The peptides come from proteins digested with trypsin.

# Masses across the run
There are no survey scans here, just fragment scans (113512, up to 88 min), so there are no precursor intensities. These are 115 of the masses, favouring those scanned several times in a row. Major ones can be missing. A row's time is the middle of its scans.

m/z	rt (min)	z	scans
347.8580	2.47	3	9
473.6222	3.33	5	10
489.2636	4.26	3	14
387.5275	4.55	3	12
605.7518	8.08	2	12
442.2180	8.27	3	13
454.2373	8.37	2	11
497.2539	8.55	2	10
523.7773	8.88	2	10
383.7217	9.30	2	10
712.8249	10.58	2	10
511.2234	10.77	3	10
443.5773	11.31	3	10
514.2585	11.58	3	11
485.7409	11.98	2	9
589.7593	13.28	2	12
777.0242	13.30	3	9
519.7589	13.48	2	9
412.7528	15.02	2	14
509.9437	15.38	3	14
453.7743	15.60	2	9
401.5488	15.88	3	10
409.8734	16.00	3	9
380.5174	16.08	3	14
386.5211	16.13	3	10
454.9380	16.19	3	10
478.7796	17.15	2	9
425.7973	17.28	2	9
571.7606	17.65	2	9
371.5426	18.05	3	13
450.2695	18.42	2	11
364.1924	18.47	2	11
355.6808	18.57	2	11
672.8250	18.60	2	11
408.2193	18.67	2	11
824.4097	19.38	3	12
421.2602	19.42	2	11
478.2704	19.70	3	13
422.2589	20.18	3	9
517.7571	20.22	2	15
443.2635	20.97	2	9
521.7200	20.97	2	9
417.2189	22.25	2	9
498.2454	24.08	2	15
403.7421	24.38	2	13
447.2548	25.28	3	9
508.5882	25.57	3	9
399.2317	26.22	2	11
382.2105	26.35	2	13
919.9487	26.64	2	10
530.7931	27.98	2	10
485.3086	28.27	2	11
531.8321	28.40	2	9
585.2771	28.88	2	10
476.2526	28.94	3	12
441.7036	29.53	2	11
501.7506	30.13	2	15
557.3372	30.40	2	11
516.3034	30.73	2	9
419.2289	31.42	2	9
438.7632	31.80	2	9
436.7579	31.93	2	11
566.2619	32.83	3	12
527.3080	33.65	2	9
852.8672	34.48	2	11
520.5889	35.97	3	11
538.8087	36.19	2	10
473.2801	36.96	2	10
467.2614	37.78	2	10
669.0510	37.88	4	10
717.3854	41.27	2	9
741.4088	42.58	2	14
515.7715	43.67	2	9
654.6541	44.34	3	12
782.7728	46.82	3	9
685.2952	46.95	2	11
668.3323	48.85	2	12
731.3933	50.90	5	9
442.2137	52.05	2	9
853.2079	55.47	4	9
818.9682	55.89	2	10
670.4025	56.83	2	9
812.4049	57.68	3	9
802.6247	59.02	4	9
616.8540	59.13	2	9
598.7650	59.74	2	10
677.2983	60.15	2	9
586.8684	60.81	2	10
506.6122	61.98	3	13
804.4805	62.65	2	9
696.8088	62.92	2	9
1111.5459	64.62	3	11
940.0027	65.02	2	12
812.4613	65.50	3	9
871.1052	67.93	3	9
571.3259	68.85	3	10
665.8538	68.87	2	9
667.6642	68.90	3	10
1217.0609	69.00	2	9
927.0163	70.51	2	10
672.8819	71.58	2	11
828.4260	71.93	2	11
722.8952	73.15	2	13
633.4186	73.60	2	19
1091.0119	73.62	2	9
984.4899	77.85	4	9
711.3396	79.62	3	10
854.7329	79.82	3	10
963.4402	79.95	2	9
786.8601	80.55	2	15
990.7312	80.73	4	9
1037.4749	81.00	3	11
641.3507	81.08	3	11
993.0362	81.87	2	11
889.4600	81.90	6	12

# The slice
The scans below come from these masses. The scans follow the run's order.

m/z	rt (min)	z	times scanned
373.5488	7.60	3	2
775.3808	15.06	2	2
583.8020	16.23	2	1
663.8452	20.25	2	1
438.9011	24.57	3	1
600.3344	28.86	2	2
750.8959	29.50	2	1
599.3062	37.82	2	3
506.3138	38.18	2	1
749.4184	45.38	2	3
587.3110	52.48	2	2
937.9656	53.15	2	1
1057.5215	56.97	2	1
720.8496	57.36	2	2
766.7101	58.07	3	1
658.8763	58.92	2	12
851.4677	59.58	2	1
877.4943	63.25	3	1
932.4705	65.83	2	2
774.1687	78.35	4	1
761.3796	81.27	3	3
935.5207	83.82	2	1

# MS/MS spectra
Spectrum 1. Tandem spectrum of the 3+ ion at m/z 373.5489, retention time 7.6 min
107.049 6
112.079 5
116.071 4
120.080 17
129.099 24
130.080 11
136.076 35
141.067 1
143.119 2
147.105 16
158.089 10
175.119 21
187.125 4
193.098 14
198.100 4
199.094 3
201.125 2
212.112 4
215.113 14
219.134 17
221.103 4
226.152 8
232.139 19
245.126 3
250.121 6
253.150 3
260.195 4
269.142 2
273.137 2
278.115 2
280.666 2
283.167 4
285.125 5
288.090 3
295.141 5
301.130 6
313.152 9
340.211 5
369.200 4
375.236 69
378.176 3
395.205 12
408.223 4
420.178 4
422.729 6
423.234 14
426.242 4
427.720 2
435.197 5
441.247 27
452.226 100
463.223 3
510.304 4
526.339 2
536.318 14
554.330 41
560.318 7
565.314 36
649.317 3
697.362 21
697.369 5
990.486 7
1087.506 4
Fragment annotation: 136.076 [immonium Y], 175.119 [y1+], 215.113 [y2-NH3+], 226.152 [b2+], 232.139 [y2+], 278.115 [GYG internal], 295.141 [PNT-H2O internal], 313.152 [PNT internal], 378.176 [y3-NH3+], 395.205 [y3+], 423.234 [b4-H2O+], 435.197 [y4-NH3+], 441.247 [b4+], 452.226 [y4+], 526.339 [a5+], 536.318 [b5-H2O+], 554.330 [b5+], 565.314 [y5+]
Suggested sequence: KPNTLIGYGR
Posterior probability: 0.99
Runners-up: nothing close

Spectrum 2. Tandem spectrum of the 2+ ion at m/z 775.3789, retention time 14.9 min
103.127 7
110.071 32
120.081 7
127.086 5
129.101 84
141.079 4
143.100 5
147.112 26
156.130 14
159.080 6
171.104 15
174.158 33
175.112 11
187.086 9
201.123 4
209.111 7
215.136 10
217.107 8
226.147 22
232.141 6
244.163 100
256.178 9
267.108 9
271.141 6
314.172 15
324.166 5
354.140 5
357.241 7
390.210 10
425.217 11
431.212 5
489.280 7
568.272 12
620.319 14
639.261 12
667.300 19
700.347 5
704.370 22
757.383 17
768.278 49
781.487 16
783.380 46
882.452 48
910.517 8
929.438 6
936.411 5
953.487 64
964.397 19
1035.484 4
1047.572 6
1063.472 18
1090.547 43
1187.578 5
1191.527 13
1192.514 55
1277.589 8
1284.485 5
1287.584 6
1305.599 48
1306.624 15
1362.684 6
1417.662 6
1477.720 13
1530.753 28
Fragment annotation: 110.071 [immonium H], 232.141 [y2+], 354.140 [SEH internal], 390.210 [y4+], 489.280 [y5+], 620.319 [y6+], 667.300 [b6+], 783.380 [y7+], 882.452 [y8+], 929.438 [b8+], 953.487 [y9+], 1090.547 [y10+], 1306.624 [y12+], 1417.662 [y13-H2O+]
Suggested sequence: LESEHAVYMVASGR isolated at M+1
Posterior probability: 0.99
Runners-up: nothing close

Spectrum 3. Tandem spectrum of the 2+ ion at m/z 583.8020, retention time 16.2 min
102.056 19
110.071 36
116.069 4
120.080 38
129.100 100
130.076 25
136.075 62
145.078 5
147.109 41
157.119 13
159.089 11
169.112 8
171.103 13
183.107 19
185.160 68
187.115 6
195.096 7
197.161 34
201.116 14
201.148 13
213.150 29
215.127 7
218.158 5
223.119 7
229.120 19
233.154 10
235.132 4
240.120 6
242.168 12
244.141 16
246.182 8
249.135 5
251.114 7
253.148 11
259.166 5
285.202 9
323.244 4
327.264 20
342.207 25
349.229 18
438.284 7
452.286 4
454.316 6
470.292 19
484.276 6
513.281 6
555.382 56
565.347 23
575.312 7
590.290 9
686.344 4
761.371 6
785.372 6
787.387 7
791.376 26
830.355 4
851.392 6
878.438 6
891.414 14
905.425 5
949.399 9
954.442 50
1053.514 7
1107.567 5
Fragment annotation: 102.056 [immonium E], 136.075 [immonium Y], 246.182 [y2+], 575.312 [y5+], 686.344 [y6-H2O+], 791.376 [y7+], 954.442 [y8+], 1053.514 [y9+]
Suggested sequence: LVYSEDDVVK
Posterior probability: 0.85
Runners-up: other, 0.15

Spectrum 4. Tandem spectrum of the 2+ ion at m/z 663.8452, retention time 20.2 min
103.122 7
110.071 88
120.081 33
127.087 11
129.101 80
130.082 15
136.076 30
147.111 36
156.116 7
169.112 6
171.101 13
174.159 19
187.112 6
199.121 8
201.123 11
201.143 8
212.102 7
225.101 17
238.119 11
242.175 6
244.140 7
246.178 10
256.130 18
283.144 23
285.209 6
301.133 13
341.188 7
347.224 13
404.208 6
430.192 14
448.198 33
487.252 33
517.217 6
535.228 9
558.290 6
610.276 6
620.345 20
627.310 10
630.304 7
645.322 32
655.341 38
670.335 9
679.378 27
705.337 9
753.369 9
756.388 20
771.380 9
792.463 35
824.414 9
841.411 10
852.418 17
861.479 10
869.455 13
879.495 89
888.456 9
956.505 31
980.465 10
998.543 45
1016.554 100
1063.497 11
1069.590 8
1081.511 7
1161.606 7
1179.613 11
Fragment annotation: 110.071 [immonium H], 120.081 [immonium F], 129.101 [y1-H2O+], 136.076 [immonium Y], 147.111 [y1+], 201.123 [SL internal], 225.101 [HS internal], 246.178 [y2+], 283.144 [a2+], 430.192 [b3-H2O+], 448.198 [b3+], 517.217 [b4-H2O+], 535.228 [b4+], 630.304 [b5-H2O+], 679.378 [y6+], 705.337 [b6+], 792.463 [y7+], 861.479 [y8-H2O+], 879.495 [y8+], 980.465 [b8+], 998.543 [y9-H2O+], 1016.554 [y9+], 1063.497 [b9-H2O+], 1081.511 [b9+], 1161.606 [y10-H2O+], 1179.613 [y10+]
Suggested sequence: FYHSLGFQTVK
Posterior probability: 0.99
Runners-up: nothing close

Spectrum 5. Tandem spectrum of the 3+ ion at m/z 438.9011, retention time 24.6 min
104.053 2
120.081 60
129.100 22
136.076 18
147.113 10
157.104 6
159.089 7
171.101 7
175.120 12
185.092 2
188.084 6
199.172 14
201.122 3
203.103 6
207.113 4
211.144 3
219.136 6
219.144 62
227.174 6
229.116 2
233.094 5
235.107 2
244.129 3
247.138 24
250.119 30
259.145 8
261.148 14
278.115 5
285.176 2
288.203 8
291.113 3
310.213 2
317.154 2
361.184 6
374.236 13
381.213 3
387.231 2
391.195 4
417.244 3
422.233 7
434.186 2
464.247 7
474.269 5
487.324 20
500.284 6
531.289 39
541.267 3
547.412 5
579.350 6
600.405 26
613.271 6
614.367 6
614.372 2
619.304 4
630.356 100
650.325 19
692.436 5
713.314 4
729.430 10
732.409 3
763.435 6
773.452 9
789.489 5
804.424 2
Fragment annotation: no assignments
Suggested sequence: none found

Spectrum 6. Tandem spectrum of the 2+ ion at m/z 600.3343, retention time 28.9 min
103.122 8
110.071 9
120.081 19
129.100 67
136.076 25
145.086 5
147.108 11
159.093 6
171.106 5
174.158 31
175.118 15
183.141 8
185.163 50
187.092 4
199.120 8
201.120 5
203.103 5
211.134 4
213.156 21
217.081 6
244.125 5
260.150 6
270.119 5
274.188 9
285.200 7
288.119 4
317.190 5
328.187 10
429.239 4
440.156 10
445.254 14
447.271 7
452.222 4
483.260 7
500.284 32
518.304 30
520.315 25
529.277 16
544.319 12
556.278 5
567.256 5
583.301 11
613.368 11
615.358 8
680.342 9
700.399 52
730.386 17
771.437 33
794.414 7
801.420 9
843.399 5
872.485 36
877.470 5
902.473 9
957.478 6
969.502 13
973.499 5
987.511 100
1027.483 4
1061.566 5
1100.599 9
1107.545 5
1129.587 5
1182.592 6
Fragment annotation: 175.118 [y1+], 185.163 [a2+], 217.081 [DT internal], 274.188 [y2+], 288.119 [DTA internal], 328.187 [b3+], 429.239 [b4+], 483.260 [y4-NH3+], 500.284 [y4+], 613.368 [y5+], 771.437 [y7+], 872.485 [y8+], 969.502 [y9-H2O+], 987.511 [y9+], 1100.599 [y10+]
Suggested sequence: VLDTASLPEVR
Posterior probability: 0.99
Runners-up: nothing close

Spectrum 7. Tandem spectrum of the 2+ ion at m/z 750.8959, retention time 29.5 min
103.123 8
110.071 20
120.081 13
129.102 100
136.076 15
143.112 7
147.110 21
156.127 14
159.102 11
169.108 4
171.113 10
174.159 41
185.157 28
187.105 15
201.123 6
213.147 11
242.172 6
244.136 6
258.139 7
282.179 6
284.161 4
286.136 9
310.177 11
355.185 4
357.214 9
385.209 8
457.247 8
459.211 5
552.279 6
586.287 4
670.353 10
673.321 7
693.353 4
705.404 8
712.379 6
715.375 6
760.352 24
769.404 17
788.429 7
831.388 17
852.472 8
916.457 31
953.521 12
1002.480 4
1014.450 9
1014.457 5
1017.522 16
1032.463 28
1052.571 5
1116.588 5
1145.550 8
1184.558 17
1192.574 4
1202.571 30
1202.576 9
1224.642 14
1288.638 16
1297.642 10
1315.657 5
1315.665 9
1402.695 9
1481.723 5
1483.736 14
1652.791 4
Fragment annotation: 110.071 [immonium H], 120.081 [immonium F], 129.102 [y1-H2O+], 357.214 [a4+], 385.209 [b4+], 705.404 [y7-CH4SO+], 712.379 [y6+], 769.404 [y7+], 852.472 [y8-CH4SO+], 953.521 [y9-CH4SO+], 1017.522 [y9+], 1116.588 [y10+], 1224.642 [y12-CH4SO+], 1288.638 [y12+]
Suggested sequence: VIGDVTFGPM(+15.99)LAHK
Posterior probability: 0.90
Runners-up: nothing close

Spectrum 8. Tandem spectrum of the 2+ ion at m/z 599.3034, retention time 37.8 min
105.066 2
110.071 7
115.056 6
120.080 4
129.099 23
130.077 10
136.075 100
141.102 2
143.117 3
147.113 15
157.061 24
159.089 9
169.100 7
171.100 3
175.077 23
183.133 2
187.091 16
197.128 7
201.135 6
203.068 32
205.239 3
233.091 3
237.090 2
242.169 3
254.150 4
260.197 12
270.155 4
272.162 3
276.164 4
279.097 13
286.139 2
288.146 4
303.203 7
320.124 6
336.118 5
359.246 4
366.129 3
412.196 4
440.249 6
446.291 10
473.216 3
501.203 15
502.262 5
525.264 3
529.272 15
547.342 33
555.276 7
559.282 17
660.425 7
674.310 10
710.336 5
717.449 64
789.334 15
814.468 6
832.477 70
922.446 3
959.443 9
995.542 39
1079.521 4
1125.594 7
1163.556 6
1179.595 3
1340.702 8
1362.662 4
Fragment annotation: 136.075 [immonium Y], 147.113 [y1+], 203.068 [b2+], 254.150 [GIT-H2O internal], 260.197 [y2+], 272.162 [GIT internal], 279.097 [DY internal], 286.139 [DGI internal], 336.118 [YDG internal], 366.129 [b3+], 446.291 [y4+], 547.342 [y5+], 660.425 [y6+], 717.449 [y7+], 814.468 [y8-H2O+], 832.477 [y8+], 995.542 [y9+]
Suggested sequence: SDYDGITSVLK
Posterior probability: 0.99
Runners-up: nothing close

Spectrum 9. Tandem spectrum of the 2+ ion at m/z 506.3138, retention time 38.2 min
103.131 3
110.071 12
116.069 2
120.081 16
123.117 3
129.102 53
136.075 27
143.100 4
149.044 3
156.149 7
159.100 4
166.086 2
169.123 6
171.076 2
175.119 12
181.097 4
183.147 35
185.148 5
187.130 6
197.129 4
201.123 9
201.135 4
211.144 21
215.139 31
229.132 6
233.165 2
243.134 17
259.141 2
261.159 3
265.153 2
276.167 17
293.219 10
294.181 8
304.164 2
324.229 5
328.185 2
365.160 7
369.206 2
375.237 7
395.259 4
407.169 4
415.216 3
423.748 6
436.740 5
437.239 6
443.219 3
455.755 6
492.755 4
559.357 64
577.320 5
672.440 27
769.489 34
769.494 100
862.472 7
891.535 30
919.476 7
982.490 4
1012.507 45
Fragment annotation: 175.119 [y1+], 215.139 [a2+], 243.134 [b2+], 259.141 [y2-NH3+], 276.167 [y2+], 324.229 [PLL internal], 375.237 [y3+], 559.357 [y5+], 672.440 [y6+], 769.494 [y7+]
Suggested sequence: IEPLLAVTR
Posterior probability: 0.99
Runners-up: nothing close

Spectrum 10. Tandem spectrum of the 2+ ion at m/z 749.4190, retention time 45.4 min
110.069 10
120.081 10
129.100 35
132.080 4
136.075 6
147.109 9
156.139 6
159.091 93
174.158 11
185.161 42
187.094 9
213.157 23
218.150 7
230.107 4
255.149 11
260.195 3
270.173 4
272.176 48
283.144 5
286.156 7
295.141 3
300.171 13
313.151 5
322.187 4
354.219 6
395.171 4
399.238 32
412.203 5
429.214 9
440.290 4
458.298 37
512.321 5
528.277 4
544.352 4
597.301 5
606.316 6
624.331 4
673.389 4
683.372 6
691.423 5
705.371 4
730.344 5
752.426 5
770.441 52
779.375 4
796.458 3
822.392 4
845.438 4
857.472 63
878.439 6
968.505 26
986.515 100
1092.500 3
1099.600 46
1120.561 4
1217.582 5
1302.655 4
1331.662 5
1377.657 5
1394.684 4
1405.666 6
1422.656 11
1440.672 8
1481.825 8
Fragment annotation: 159.091 [immonium W], 213.157 [b2+], 260.195 [y2+], 272.176 [WI-CO internal], 286.156 [VW internal], 295.141 [PTN-H2O internal], 300.171 [WI internal], 313.151 [PTN internal], 399.238 [b3+], 429.214 [WIE internal], 440.290 [y4-H2O+], 458.298 [y4+], 512.321 [b4+], 624.331 [PTNPTL internal], 673.389 [y6+], 752.426 [y7-H2O+], 770.441 [y7+], 857.472 [y8+], 968.505 [y9-H2O+], 986.515 [y9+], 1099.600 [y10+], 1120.561 [b10-NH3+]
Suggested sequence: LVWIESPTNPTLK
Posterior probability: 0.99
Runners-up: nothing close

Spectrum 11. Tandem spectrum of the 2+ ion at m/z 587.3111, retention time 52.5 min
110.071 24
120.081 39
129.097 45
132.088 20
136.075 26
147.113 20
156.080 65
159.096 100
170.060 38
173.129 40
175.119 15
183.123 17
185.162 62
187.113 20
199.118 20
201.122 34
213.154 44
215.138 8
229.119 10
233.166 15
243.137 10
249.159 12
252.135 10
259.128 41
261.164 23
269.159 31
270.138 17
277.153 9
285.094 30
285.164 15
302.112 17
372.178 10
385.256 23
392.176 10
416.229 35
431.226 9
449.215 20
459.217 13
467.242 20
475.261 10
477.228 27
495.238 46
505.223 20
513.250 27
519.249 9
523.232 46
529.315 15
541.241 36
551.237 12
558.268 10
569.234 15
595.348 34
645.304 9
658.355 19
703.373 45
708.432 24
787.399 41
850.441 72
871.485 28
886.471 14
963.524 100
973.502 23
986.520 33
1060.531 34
Fragment annotation: 110.071 [immonium H], 120.081 [immonium F], 173.129 [a2+], 201.122 [b2+], 269.159 [y2+], 372.178 [EEI internal], 416.229 [y3+], 519.249 [EEIF internal], 529.315 [y4+], 645.304 [b6+], 658.355 [y5+], 787.399 [y6+], 886.471 [y7+], 973.502 [y8+], 1060.531 [y9+]
Suggested sequence: ISSVEEIFLH
Posterior probability: 0.99
Runners-up: nothing close

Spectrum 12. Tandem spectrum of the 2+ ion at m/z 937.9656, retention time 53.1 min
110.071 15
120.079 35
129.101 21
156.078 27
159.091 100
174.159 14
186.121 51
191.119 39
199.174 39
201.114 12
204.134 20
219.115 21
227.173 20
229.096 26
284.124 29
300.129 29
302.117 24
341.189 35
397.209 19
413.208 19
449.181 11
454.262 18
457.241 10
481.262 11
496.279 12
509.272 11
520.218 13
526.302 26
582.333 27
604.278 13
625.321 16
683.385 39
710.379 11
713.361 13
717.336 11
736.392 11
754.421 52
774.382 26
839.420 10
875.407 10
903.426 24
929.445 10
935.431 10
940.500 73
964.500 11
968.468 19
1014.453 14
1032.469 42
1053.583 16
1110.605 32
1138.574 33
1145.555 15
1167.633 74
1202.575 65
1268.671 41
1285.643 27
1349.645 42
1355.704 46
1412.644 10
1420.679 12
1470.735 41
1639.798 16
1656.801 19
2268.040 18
Fragment annotation: 110.071 [immonium H], 120.079 [immonium F], 129.101 [y1-H2O+], 159.091 [immonium W], 191.119 [a2+], 204.134 [y2+], 219.115 [b2+], 341.189 [y3+], 449.181 [FWD internal], 520.218 [b4+], 582.333 [y6+], 683.385 [y7+], 754.421 [y8+], 929.445 [p-NH3++], 935.431 [b9+], 940.500 [y9+], 1053.583 [y10+], 1110.605 [y11+], 1167.633 [y12+], 1268.671 [y13+], 1355.704 [y14+], 1470.735 [y15+], 1639.798 [y16-NH3+], 1656.801 [y16+]
Suggested sequence: AFWDSTGGLWATGALHGK
Posterior probability: 0.99
Runners-up: nothing close

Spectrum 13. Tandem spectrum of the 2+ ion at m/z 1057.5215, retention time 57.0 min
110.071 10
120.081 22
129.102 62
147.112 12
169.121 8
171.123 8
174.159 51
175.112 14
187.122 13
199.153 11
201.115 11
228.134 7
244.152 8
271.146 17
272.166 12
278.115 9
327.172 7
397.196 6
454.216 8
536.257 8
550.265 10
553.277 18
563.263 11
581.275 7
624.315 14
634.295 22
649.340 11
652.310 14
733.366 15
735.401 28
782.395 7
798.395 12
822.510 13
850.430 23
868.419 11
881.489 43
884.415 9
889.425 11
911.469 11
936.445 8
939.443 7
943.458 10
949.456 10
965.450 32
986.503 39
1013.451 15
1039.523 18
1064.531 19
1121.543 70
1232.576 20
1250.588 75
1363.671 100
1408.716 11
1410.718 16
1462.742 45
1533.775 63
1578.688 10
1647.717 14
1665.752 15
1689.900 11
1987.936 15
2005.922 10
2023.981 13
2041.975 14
Fragment annotation: 120.081 [immonium F], 228.134 [GVA internal], 278.115 [b3+], 553.277 [a6+], 563.263 [b6-H2O+], 581.275 [b6+], 624.315 [a7+], 634.295 [b7-H2O+], 652.310 [b7+], 733.366 [b8-H2O+], 735.401 [y7+], 850.430 [y8+], 965.450 [y9+], 1064.531 [y10+], 1121.543 [y11+], 1232.576 [y12-H2O+], 1250.588 [y12+], 1363.671 [y13+], 1462.742 [y14+], 1533.775 [y15+]
Suggested sequence: GYGFGVAVIEGVDDSTGTTIR
Posterior probability: 0.99
Runners-up: nothing close

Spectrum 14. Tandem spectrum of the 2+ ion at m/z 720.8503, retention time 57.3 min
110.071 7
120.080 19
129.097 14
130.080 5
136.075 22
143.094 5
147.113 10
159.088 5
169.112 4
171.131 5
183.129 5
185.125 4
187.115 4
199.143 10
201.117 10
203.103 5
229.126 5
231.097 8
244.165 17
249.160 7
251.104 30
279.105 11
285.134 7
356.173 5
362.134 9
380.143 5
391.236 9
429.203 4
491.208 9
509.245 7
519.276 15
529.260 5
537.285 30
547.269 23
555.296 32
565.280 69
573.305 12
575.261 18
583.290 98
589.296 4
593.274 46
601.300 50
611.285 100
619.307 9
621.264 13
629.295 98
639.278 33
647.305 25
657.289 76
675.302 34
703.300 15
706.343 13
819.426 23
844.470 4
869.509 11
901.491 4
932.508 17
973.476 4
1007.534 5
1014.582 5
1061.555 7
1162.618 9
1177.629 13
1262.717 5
Fragment annotation: 120.080 [immonium F], 136.075 [immonium Y], 147.113 [y1+], 244.165 [y2+], 251.104 [a2+], 362.134 [b3-H2O+], 380.143 [b3+], 391.236 [y3+], 573.305 [y5-H2O+], 706.343 [y6+], 819.426 [y7+], 932.508 [y8+], 1061.555 [y9+]
Suggested sequence: DYTEILDAEFPK
Posterior probability: 0.99
Runners-up: nothing close

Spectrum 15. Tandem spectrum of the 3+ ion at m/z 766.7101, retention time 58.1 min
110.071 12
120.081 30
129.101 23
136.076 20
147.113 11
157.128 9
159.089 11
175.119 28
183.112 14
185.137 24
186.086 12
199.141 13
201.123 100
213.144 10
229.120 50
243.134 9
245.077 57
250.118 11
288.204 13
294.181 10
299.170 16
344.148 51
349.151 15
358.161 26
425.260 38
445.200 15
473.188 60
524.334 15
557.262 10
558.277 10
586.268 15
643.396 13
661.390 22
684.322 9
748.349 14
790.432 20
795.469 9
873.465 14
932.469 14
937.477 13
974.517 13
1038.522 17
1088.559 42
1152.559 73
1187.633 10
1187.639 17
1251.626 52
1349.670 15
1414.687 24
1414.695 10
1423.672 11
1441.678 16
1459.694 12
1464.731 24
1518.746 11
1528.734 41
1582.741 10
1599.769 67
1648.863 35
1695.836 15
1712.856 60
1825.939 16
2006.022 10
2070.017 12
Fragment annotation: 110.071 [immonium H], 136.076 [immonium Y], 175.119 [y1+], 186.086 [AN internal], 201.123 [a2+], 229.120 [b2+], 243.134 [EI internal], 245.077 [DE internal], 288.204 [y2+], 299.170 [LAN internal], 344.148 [b3+], 349.151 [ANY internal], 358.161 [LDE internal], 425.260 [y3+], 473.188 [b4+], 524.334 [y4+], 558.277 [a5+], 586.268 [b5+], 661.390 [y5+], 790.432 [y6+], 873.465 [y7-CH4SO+], 937.477 [y7+], 974.517 [y8-CH4SO+], 1038.522 [y8+], 1088.559 [y9-CH4SO+], 1152.559 [y9+], 1187.633 [y10-CH4SO+], 1251.626 [y10+], 1414.687 [y11+], 1464.731 [y12-CH4SO+], 1528.734 [y12+], 1582.741 [y13-NH3+], 1599.769 [y13+], 1648.863 [y14-CH4SO+], 1695.836 [y14-NH3+], 1712.856 [y14+], 1825.939 [y15+], 2006.022 [y17-CH4SO+], 2070.017 [y17+]
Suggested sequence: DLDEILANYVNTM(+15.99)EHVHLR
Posterior probability: 0.99
Runners-up: nothing close

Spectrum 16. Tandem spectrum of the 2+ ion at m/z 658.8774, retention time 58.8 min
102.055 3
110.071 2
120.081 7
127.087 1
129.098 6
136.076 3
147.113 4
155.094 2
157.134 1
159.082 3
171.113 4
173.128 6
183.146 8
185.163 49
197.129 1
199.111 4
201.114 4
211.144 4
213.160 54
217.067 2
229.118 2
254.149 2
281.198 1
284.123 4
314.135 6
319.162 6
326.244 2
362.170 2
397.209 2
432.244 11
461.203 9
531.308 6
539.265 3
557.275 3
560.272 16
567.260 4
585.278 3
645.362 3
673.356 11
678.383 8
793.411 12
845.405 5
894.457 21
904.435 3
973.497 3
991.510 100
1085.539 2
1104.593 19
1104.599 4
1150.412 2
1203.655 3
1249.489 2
Fragment annotation: 120.081 [immonium F], 147.113 [y1+], 171.113 [IG internal], 185.163 [a2+], 211.144 [LP internal], 213.160 [b2+], 314.135 [PTD internal], 319.162 [y3+], 326.244 [b3+], 362.170 [DFV internal], 397.209 [y7++], 432.244 [y4+], 461.203 [PTDF internal], 531.308 [y5+], 560.272 [PTDFV internal], 673.356 [PTDFVI internal], 678.383 [y6+], 793.411 [y7+], 894.457 [y8+], 973.497 [y9-H2O+], 991.510 [y9+], 1104.593 [y10+], 1203.655 [y11+]
Suggested sequence: IVLPTDFVIGDK
Posterior probability: 0.99
Runners-up: nothing close

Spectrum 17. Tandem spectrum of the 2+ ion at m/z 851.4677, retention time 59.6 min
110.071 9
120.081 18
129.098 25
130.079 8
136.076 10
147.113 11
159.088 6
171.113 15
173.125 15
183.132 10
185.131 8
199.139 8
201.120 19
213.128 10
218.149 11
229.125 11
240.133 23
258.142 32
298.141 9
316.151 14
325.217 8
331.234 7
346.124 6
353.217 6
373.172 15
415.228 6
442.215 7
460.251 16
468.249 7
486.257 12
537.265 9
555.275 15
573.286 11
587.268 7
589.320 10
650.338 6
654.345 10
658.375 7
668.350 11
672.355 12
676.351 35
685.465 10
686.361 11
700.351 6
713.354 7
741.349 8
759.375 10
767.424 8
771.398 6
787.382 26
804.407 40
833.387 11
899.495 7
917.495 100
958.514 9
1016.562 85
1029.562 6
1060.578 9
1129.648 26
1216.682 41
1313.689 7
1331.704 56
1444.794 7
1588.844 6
Fragment annotation: 147.113 [y1+], 171.113 [b2+], 218.149 [y2+], 240.133 [b3-H2O+], 258.142 [b3+], 298.141 [SLD-H2O internal], 316.151 [SLD internal], 331.234 [y3+], 346.124 [SEE internal], 353.217 [b4-H2O+], 373.172 [GSLD internal], 468.249 [b5-H2O+], 486.257 [b5+], 555.275 [b6-H2O+], 573.286 [b6+], 589.320 [y5+], 676.351 [y6+], 767.424 [b8-H2O+], 787.382 [y7-NH3+], 804.407 [y7+], 917.495 [y8+], 1016.562 [y9+], 1129.648 [y10+], 1216.682 [y11+], 1313.689 [y12-H2O+], 1331.704 [y12+], 1444.794 [y13+], 1588.844 [y15+]
Suggested sequence: IGSLDSLVLQSEELAK
Posterior probability: 0.99
Runners-up: nothing close

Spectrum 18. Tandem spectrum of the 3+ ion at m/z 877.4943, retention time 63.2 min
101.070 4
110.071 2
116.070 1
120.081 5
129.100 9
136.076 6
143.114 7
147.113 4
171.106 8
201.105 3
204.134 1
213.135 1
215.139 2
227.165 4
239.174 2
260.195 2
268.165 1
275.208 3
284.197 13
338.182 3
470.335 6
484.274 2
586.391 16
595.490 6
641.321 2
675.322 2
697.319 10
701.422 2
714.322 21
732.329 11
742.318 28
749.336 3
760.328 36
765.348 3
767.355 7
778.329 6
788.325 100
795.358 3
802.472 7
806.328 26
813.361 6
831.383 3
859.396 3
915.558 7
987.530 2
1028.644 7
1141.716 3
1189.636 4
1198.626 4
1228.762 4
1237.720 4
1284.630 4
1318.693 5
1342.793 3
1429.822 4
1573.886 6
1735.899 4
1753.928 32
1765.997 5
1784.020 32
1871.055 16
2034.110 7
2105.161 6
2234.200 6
Fragment annotation: 136.076 [immonium Y], 147.113 [y1+], 268.165 [PLG internal], 275.208 [y2+], 284.197 [b3+], 586.391 [y5+], 701.422 [y6+], 802.472 [y7+], 915.558 [y8+], 1028.644 [y9+], 1141.716 [y10+], 1228.762 [y11+], 1342.793 [y12+], 1429.822 [y13+], 1573.886 [y15+], 1765.997 [y17-H2O+], 1784.020 [y17+], 1871.055 [y18+], 2034.110 [y19+], 2105.161 [y20+], 2234.200 [y21+]
Suggested sequence: GILLEAYSPLGSSNSLLLTDPTIKK
Posterior probability: 0.99
Runners-up: nothing close

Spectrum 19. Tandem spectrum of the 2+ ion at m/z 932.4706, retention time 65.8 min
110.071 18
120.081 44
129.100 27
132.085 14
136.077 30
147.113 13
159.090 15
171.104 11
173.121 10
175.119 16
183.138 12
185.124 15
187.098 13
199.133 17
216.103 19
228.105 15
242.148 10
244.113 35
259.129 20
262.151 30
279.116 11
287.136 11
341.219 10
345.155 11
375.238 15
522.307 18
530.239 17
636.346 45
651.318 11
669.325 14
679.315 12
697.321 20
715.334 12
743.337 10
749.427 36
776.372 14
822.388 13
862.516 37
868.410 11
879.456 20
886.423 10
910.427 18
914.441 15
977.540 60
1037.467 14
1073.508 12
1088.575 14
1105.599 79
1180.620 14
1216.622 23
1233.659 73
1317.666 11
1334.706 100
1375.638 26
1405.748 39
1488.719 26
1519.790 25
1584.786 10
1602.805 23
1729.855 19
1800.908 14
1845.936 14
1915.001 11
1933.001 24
Fragment annotation: 120.081 [immonium F], 159.090 [immonium W], 175.119 [y1+], 262.151 [y2+], 287.136 [TNA internal], 341.219 [LLN internal], 345.155 [b3+], 375.238 [y3+], 522.307 [y4+], 530.239 [b5+], 636.346 [y5+], 749.427 [y6+], 862.516 [y7+], 977.540 [y8+], 1088.575 [y9-NH3+], 1105.599 [y9+], 1216.622 [y10-NH3+], 1233.659 [y10+], 1317.666 [y11-NH3+], 1334.706 [y11+], 1405.748 [y12+], 1519.790 [y13+], 1584.786 [b14-H2O+], 1602.805 [b14+]
Suggested sequence: GWTNATQQDLLNFISR
Posterior probability: 0.99
Runners-up: nothing close

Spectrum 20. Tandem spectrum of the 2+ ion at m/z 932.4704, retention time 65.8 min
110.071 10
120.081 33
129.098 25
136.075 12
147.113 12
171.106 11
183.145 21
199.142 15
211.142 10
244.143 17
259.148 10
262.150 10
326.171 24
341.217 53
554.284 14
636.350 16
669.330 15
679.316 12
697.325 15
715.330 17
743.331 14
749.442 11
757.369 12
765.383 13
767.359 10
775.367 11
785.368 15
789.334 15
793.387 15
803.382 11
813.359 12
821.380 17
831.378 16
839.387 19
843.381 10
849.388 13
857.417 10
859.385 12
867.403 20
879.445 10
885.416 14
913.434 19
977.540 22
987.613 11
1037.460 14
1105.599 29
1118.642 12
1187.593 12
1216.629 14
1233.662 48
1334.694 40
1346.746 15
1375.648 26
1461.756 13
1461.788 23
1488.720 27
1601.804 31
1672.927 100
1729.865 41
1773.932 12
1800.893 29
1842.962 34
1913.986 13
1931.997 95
The same precursor as scan 19 and at about the same time. Recurring here: scan 19's y2+, y5+, y6+, y8+, y9+, y10+ and y11+.
Fragment annotation: 120.081 [immonium F], 244.143 [y2-H2O+], 262.150 [y2+], 636.350 [y5+], 749.442 [y6+], 977.540 [y8+], 1105.599 [y9+], 1216.629 [y10-NH3+], 1233.662 [y10+], 1334.694 [y11+]
Suggested sequence: GWTNATQQDLLNFISR
Posterior probability: 0.90
Runners-up: nothing close

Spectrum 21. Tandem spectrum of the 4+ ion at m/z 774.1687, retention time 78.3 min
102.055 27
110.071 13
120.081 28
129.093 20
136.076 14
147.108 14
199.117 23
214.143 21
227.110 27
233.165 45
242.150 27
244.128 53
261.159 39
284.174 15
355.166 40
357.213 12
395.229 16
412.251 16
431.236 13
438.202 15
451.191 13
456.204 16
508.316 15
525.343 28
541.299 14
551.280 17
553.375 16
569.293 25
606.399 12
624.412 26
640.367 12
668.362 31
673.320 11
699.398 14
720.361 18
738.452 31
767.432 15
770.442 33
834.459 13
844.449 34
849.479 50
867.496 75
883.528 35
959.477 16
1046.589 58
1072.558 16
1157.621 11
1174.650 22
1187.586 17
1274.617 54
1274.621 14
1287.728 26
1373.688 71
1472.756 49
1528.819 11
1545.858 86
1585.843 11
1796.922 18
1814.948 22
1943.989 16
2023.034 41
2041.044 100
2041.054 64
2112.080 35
Fragment annotation: 102.055 [immonium E], 110.071 [immonium H], 120.081 [immonium F], 136.076 [immonium Y], 233.165 [LF-CO internal], 242.150 [b2+], 261.159 [LF internal], 284.174 [y2+], 395.229 [b4-NH3+], 431.236 [y3+], 508.316 [b5-NH3+], 525.343 [b5+], 569.293 [PEQTL internal], 606.399 [b6-H2O+], 624.412 [b6+], 668.362 [PEQTLV internal], 738.452 [b7+], 844.449 [y6+], 849.479 [b8-H2O+], 867.496 [b8+], 959.477 [y7+], 1072.558 [y8+], 1187.586 [y9+], 1274.617 [y10+], 1373.688 [y11+], 1472.756 [y12+], 1585.843 [y13+], 1796.922 [y15-H2O+], 1814.948 [y15+], 1943.989 [y16+], 2023.034 [y17-H2O+], 2041.044 [y17+], 2112.080 [y18+]
Suggested sequence: QIVALVNELAPEQTLVVSDLDYHLFHK isolated at M+2
Posterior probability: 0.99
Runners-up: nothing close

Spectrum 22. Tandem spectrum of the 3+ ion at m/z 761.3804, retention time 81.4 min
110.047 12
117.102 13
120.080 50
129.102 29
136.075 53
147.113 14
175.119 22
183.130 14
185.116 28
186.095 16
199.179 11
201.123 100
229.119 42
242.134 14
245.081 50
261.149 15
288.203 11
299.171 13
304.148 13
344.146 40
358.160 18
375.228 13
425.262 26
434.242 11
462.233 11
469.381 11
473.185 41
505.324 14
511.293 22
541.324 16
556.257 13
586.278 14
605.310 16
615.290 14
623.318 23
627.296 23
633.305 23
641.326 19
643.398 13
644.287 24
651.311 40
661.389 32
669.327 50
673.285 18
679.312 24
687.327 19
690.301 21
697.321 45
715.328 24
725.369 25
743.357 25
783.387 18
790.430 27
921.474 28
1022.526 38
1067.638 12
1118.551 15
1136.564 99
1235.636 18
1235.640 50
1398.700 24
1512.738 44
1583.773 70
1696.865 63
Compared with scan 15, the neutral mass is about 15.99 Da lighter. The peaks in common include that scan's b3+, b4+, b5+, y1+, y2+, y3+, y5+ and y6+. Shifted by that mass: that scan's y7+ to 921.474, y8+ to 1022.526, y9+ to 1136.564, y10+ to 1235.636, y11+ to 1398.700.
Fragment annotation: 136.075 [immonium Y], 175.119 [y1+], 201.123 [a2+], 229.119 [b2+], 288.203 [y2+], 299.171 [LAN internal], 344.146 [b3+], 358.160 [LDE internal], 425.262 [y3+], 462.233 [LANY internal], 473.185 [b4+], 586.278 [b5+], 661.389 [y5+], 783.387 [y13-H2O++], 790.430 [y6+], 921.474 [y7+], 1022.526 [y8+], 1118.551 [y9-H2O+], 1136.564 [y9+], 1235.636 [y10+], 1398.700 [y11+], 1512.738 [y12+], 1583.773 [y13+], 1696.865 [y14+]
Suggested sequence: DLDEILANYVNTMEHVHLR
Posterior probability: 0.99
Runners-up: nothing close

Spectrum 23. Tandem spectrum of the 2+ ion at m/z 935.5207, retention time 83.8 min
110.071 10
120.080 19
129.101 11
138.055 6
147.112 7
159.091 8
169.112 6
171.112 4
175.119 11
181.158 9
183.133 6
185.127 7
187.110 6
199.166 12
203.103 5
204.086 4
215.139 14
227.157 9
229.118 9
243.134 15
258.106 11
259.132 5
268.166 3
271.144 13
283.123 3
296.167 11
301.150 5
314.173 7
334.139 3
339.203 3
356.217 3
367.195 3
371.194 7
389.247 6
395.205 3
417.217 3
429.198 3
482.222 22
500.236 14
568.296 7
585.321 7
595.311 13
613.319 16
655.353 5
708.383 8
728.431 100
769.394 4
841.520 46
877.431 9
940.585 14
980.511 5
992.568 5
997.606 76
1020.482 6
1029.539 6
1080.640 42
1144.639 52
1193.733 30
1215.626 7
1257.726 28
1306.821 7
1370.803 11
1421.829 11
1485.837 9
Fragment annotation: 175.119 [y1+], 215.139 [a2+], 229.118 [DL internal], 243.134 [b2+], 258.106 [AAD internal], 314.173 [b3+], 367.195 [b4-H2O+], 371.194 [LAAD internal], 389.247 [y3+], 417.217 [LM(+15.99)GV internal], 482.222 [b5-H2O+], 500.236 [b5+], 585.321 [a6+], 595.311 [b6-H2O+], 613.319 [b6+], 728.431 [y6+], 841.520 [y7+], 940.585 [y8+], 997.606 [y9+], 1029.539 [b10+], 1080.640 [y10-CH4SO+], 1144.639 [y10+], 1193.733 [y11-CH4SO+], 1257.726 [y11+], 1370.803 [y12+], 1485.837 [y13+]
Suggested sequence: ELAADLLM(+15.99)GVIPLETIR
Posterior probability: 0.99
Runners-up: nothing close

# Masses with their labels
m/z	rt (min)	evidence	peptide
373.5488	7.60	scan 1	KPNTLIGYGR
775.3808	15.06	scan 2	LESEHAVYMVASGR isolated at M+1
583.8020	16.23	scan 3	LVYSEDDVVK
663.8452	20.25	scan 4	FYHSLGFQTVK
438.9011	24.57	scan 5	unassigned
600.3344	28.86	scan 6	VLDTASLPEVR
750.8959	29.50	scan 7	VIGDVTFGPM(+15.99)LAHK
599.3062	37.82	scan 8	SDYDGITSVLK
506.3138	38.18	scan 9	IEPLLAVTR
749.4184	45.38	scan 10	LVWIESPTNPTLK
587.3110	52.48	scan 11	ISSVEEIFLH
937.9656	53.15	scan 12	AFWDSTGGLWATGALHGK
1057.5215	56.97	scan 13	GYGFGVAVIEGVDDSTGTTIR
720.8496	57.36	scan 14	DYTEILDAEFPK
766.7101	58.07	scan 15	DLDEILANYVNTM(+15.99)EHVHLR
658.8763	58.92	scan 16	IVLPTDFVIGDK
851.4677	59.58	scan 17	IGSLDSLVLQSEELAK
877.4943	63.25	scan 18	GILLEAYSPLGSSNSLLLTDPTIKK
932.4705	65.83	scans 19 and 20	GWTNATQQDLLNFISR
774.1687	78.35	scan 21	QIVALVNELAPEQTLVVSDLDYHLFHK isolated at M+2
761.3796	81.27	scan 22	DLDEILANYVNTMEHVHLR
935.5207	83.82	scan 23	ELAADLLM(+15.99)GVIPLETIR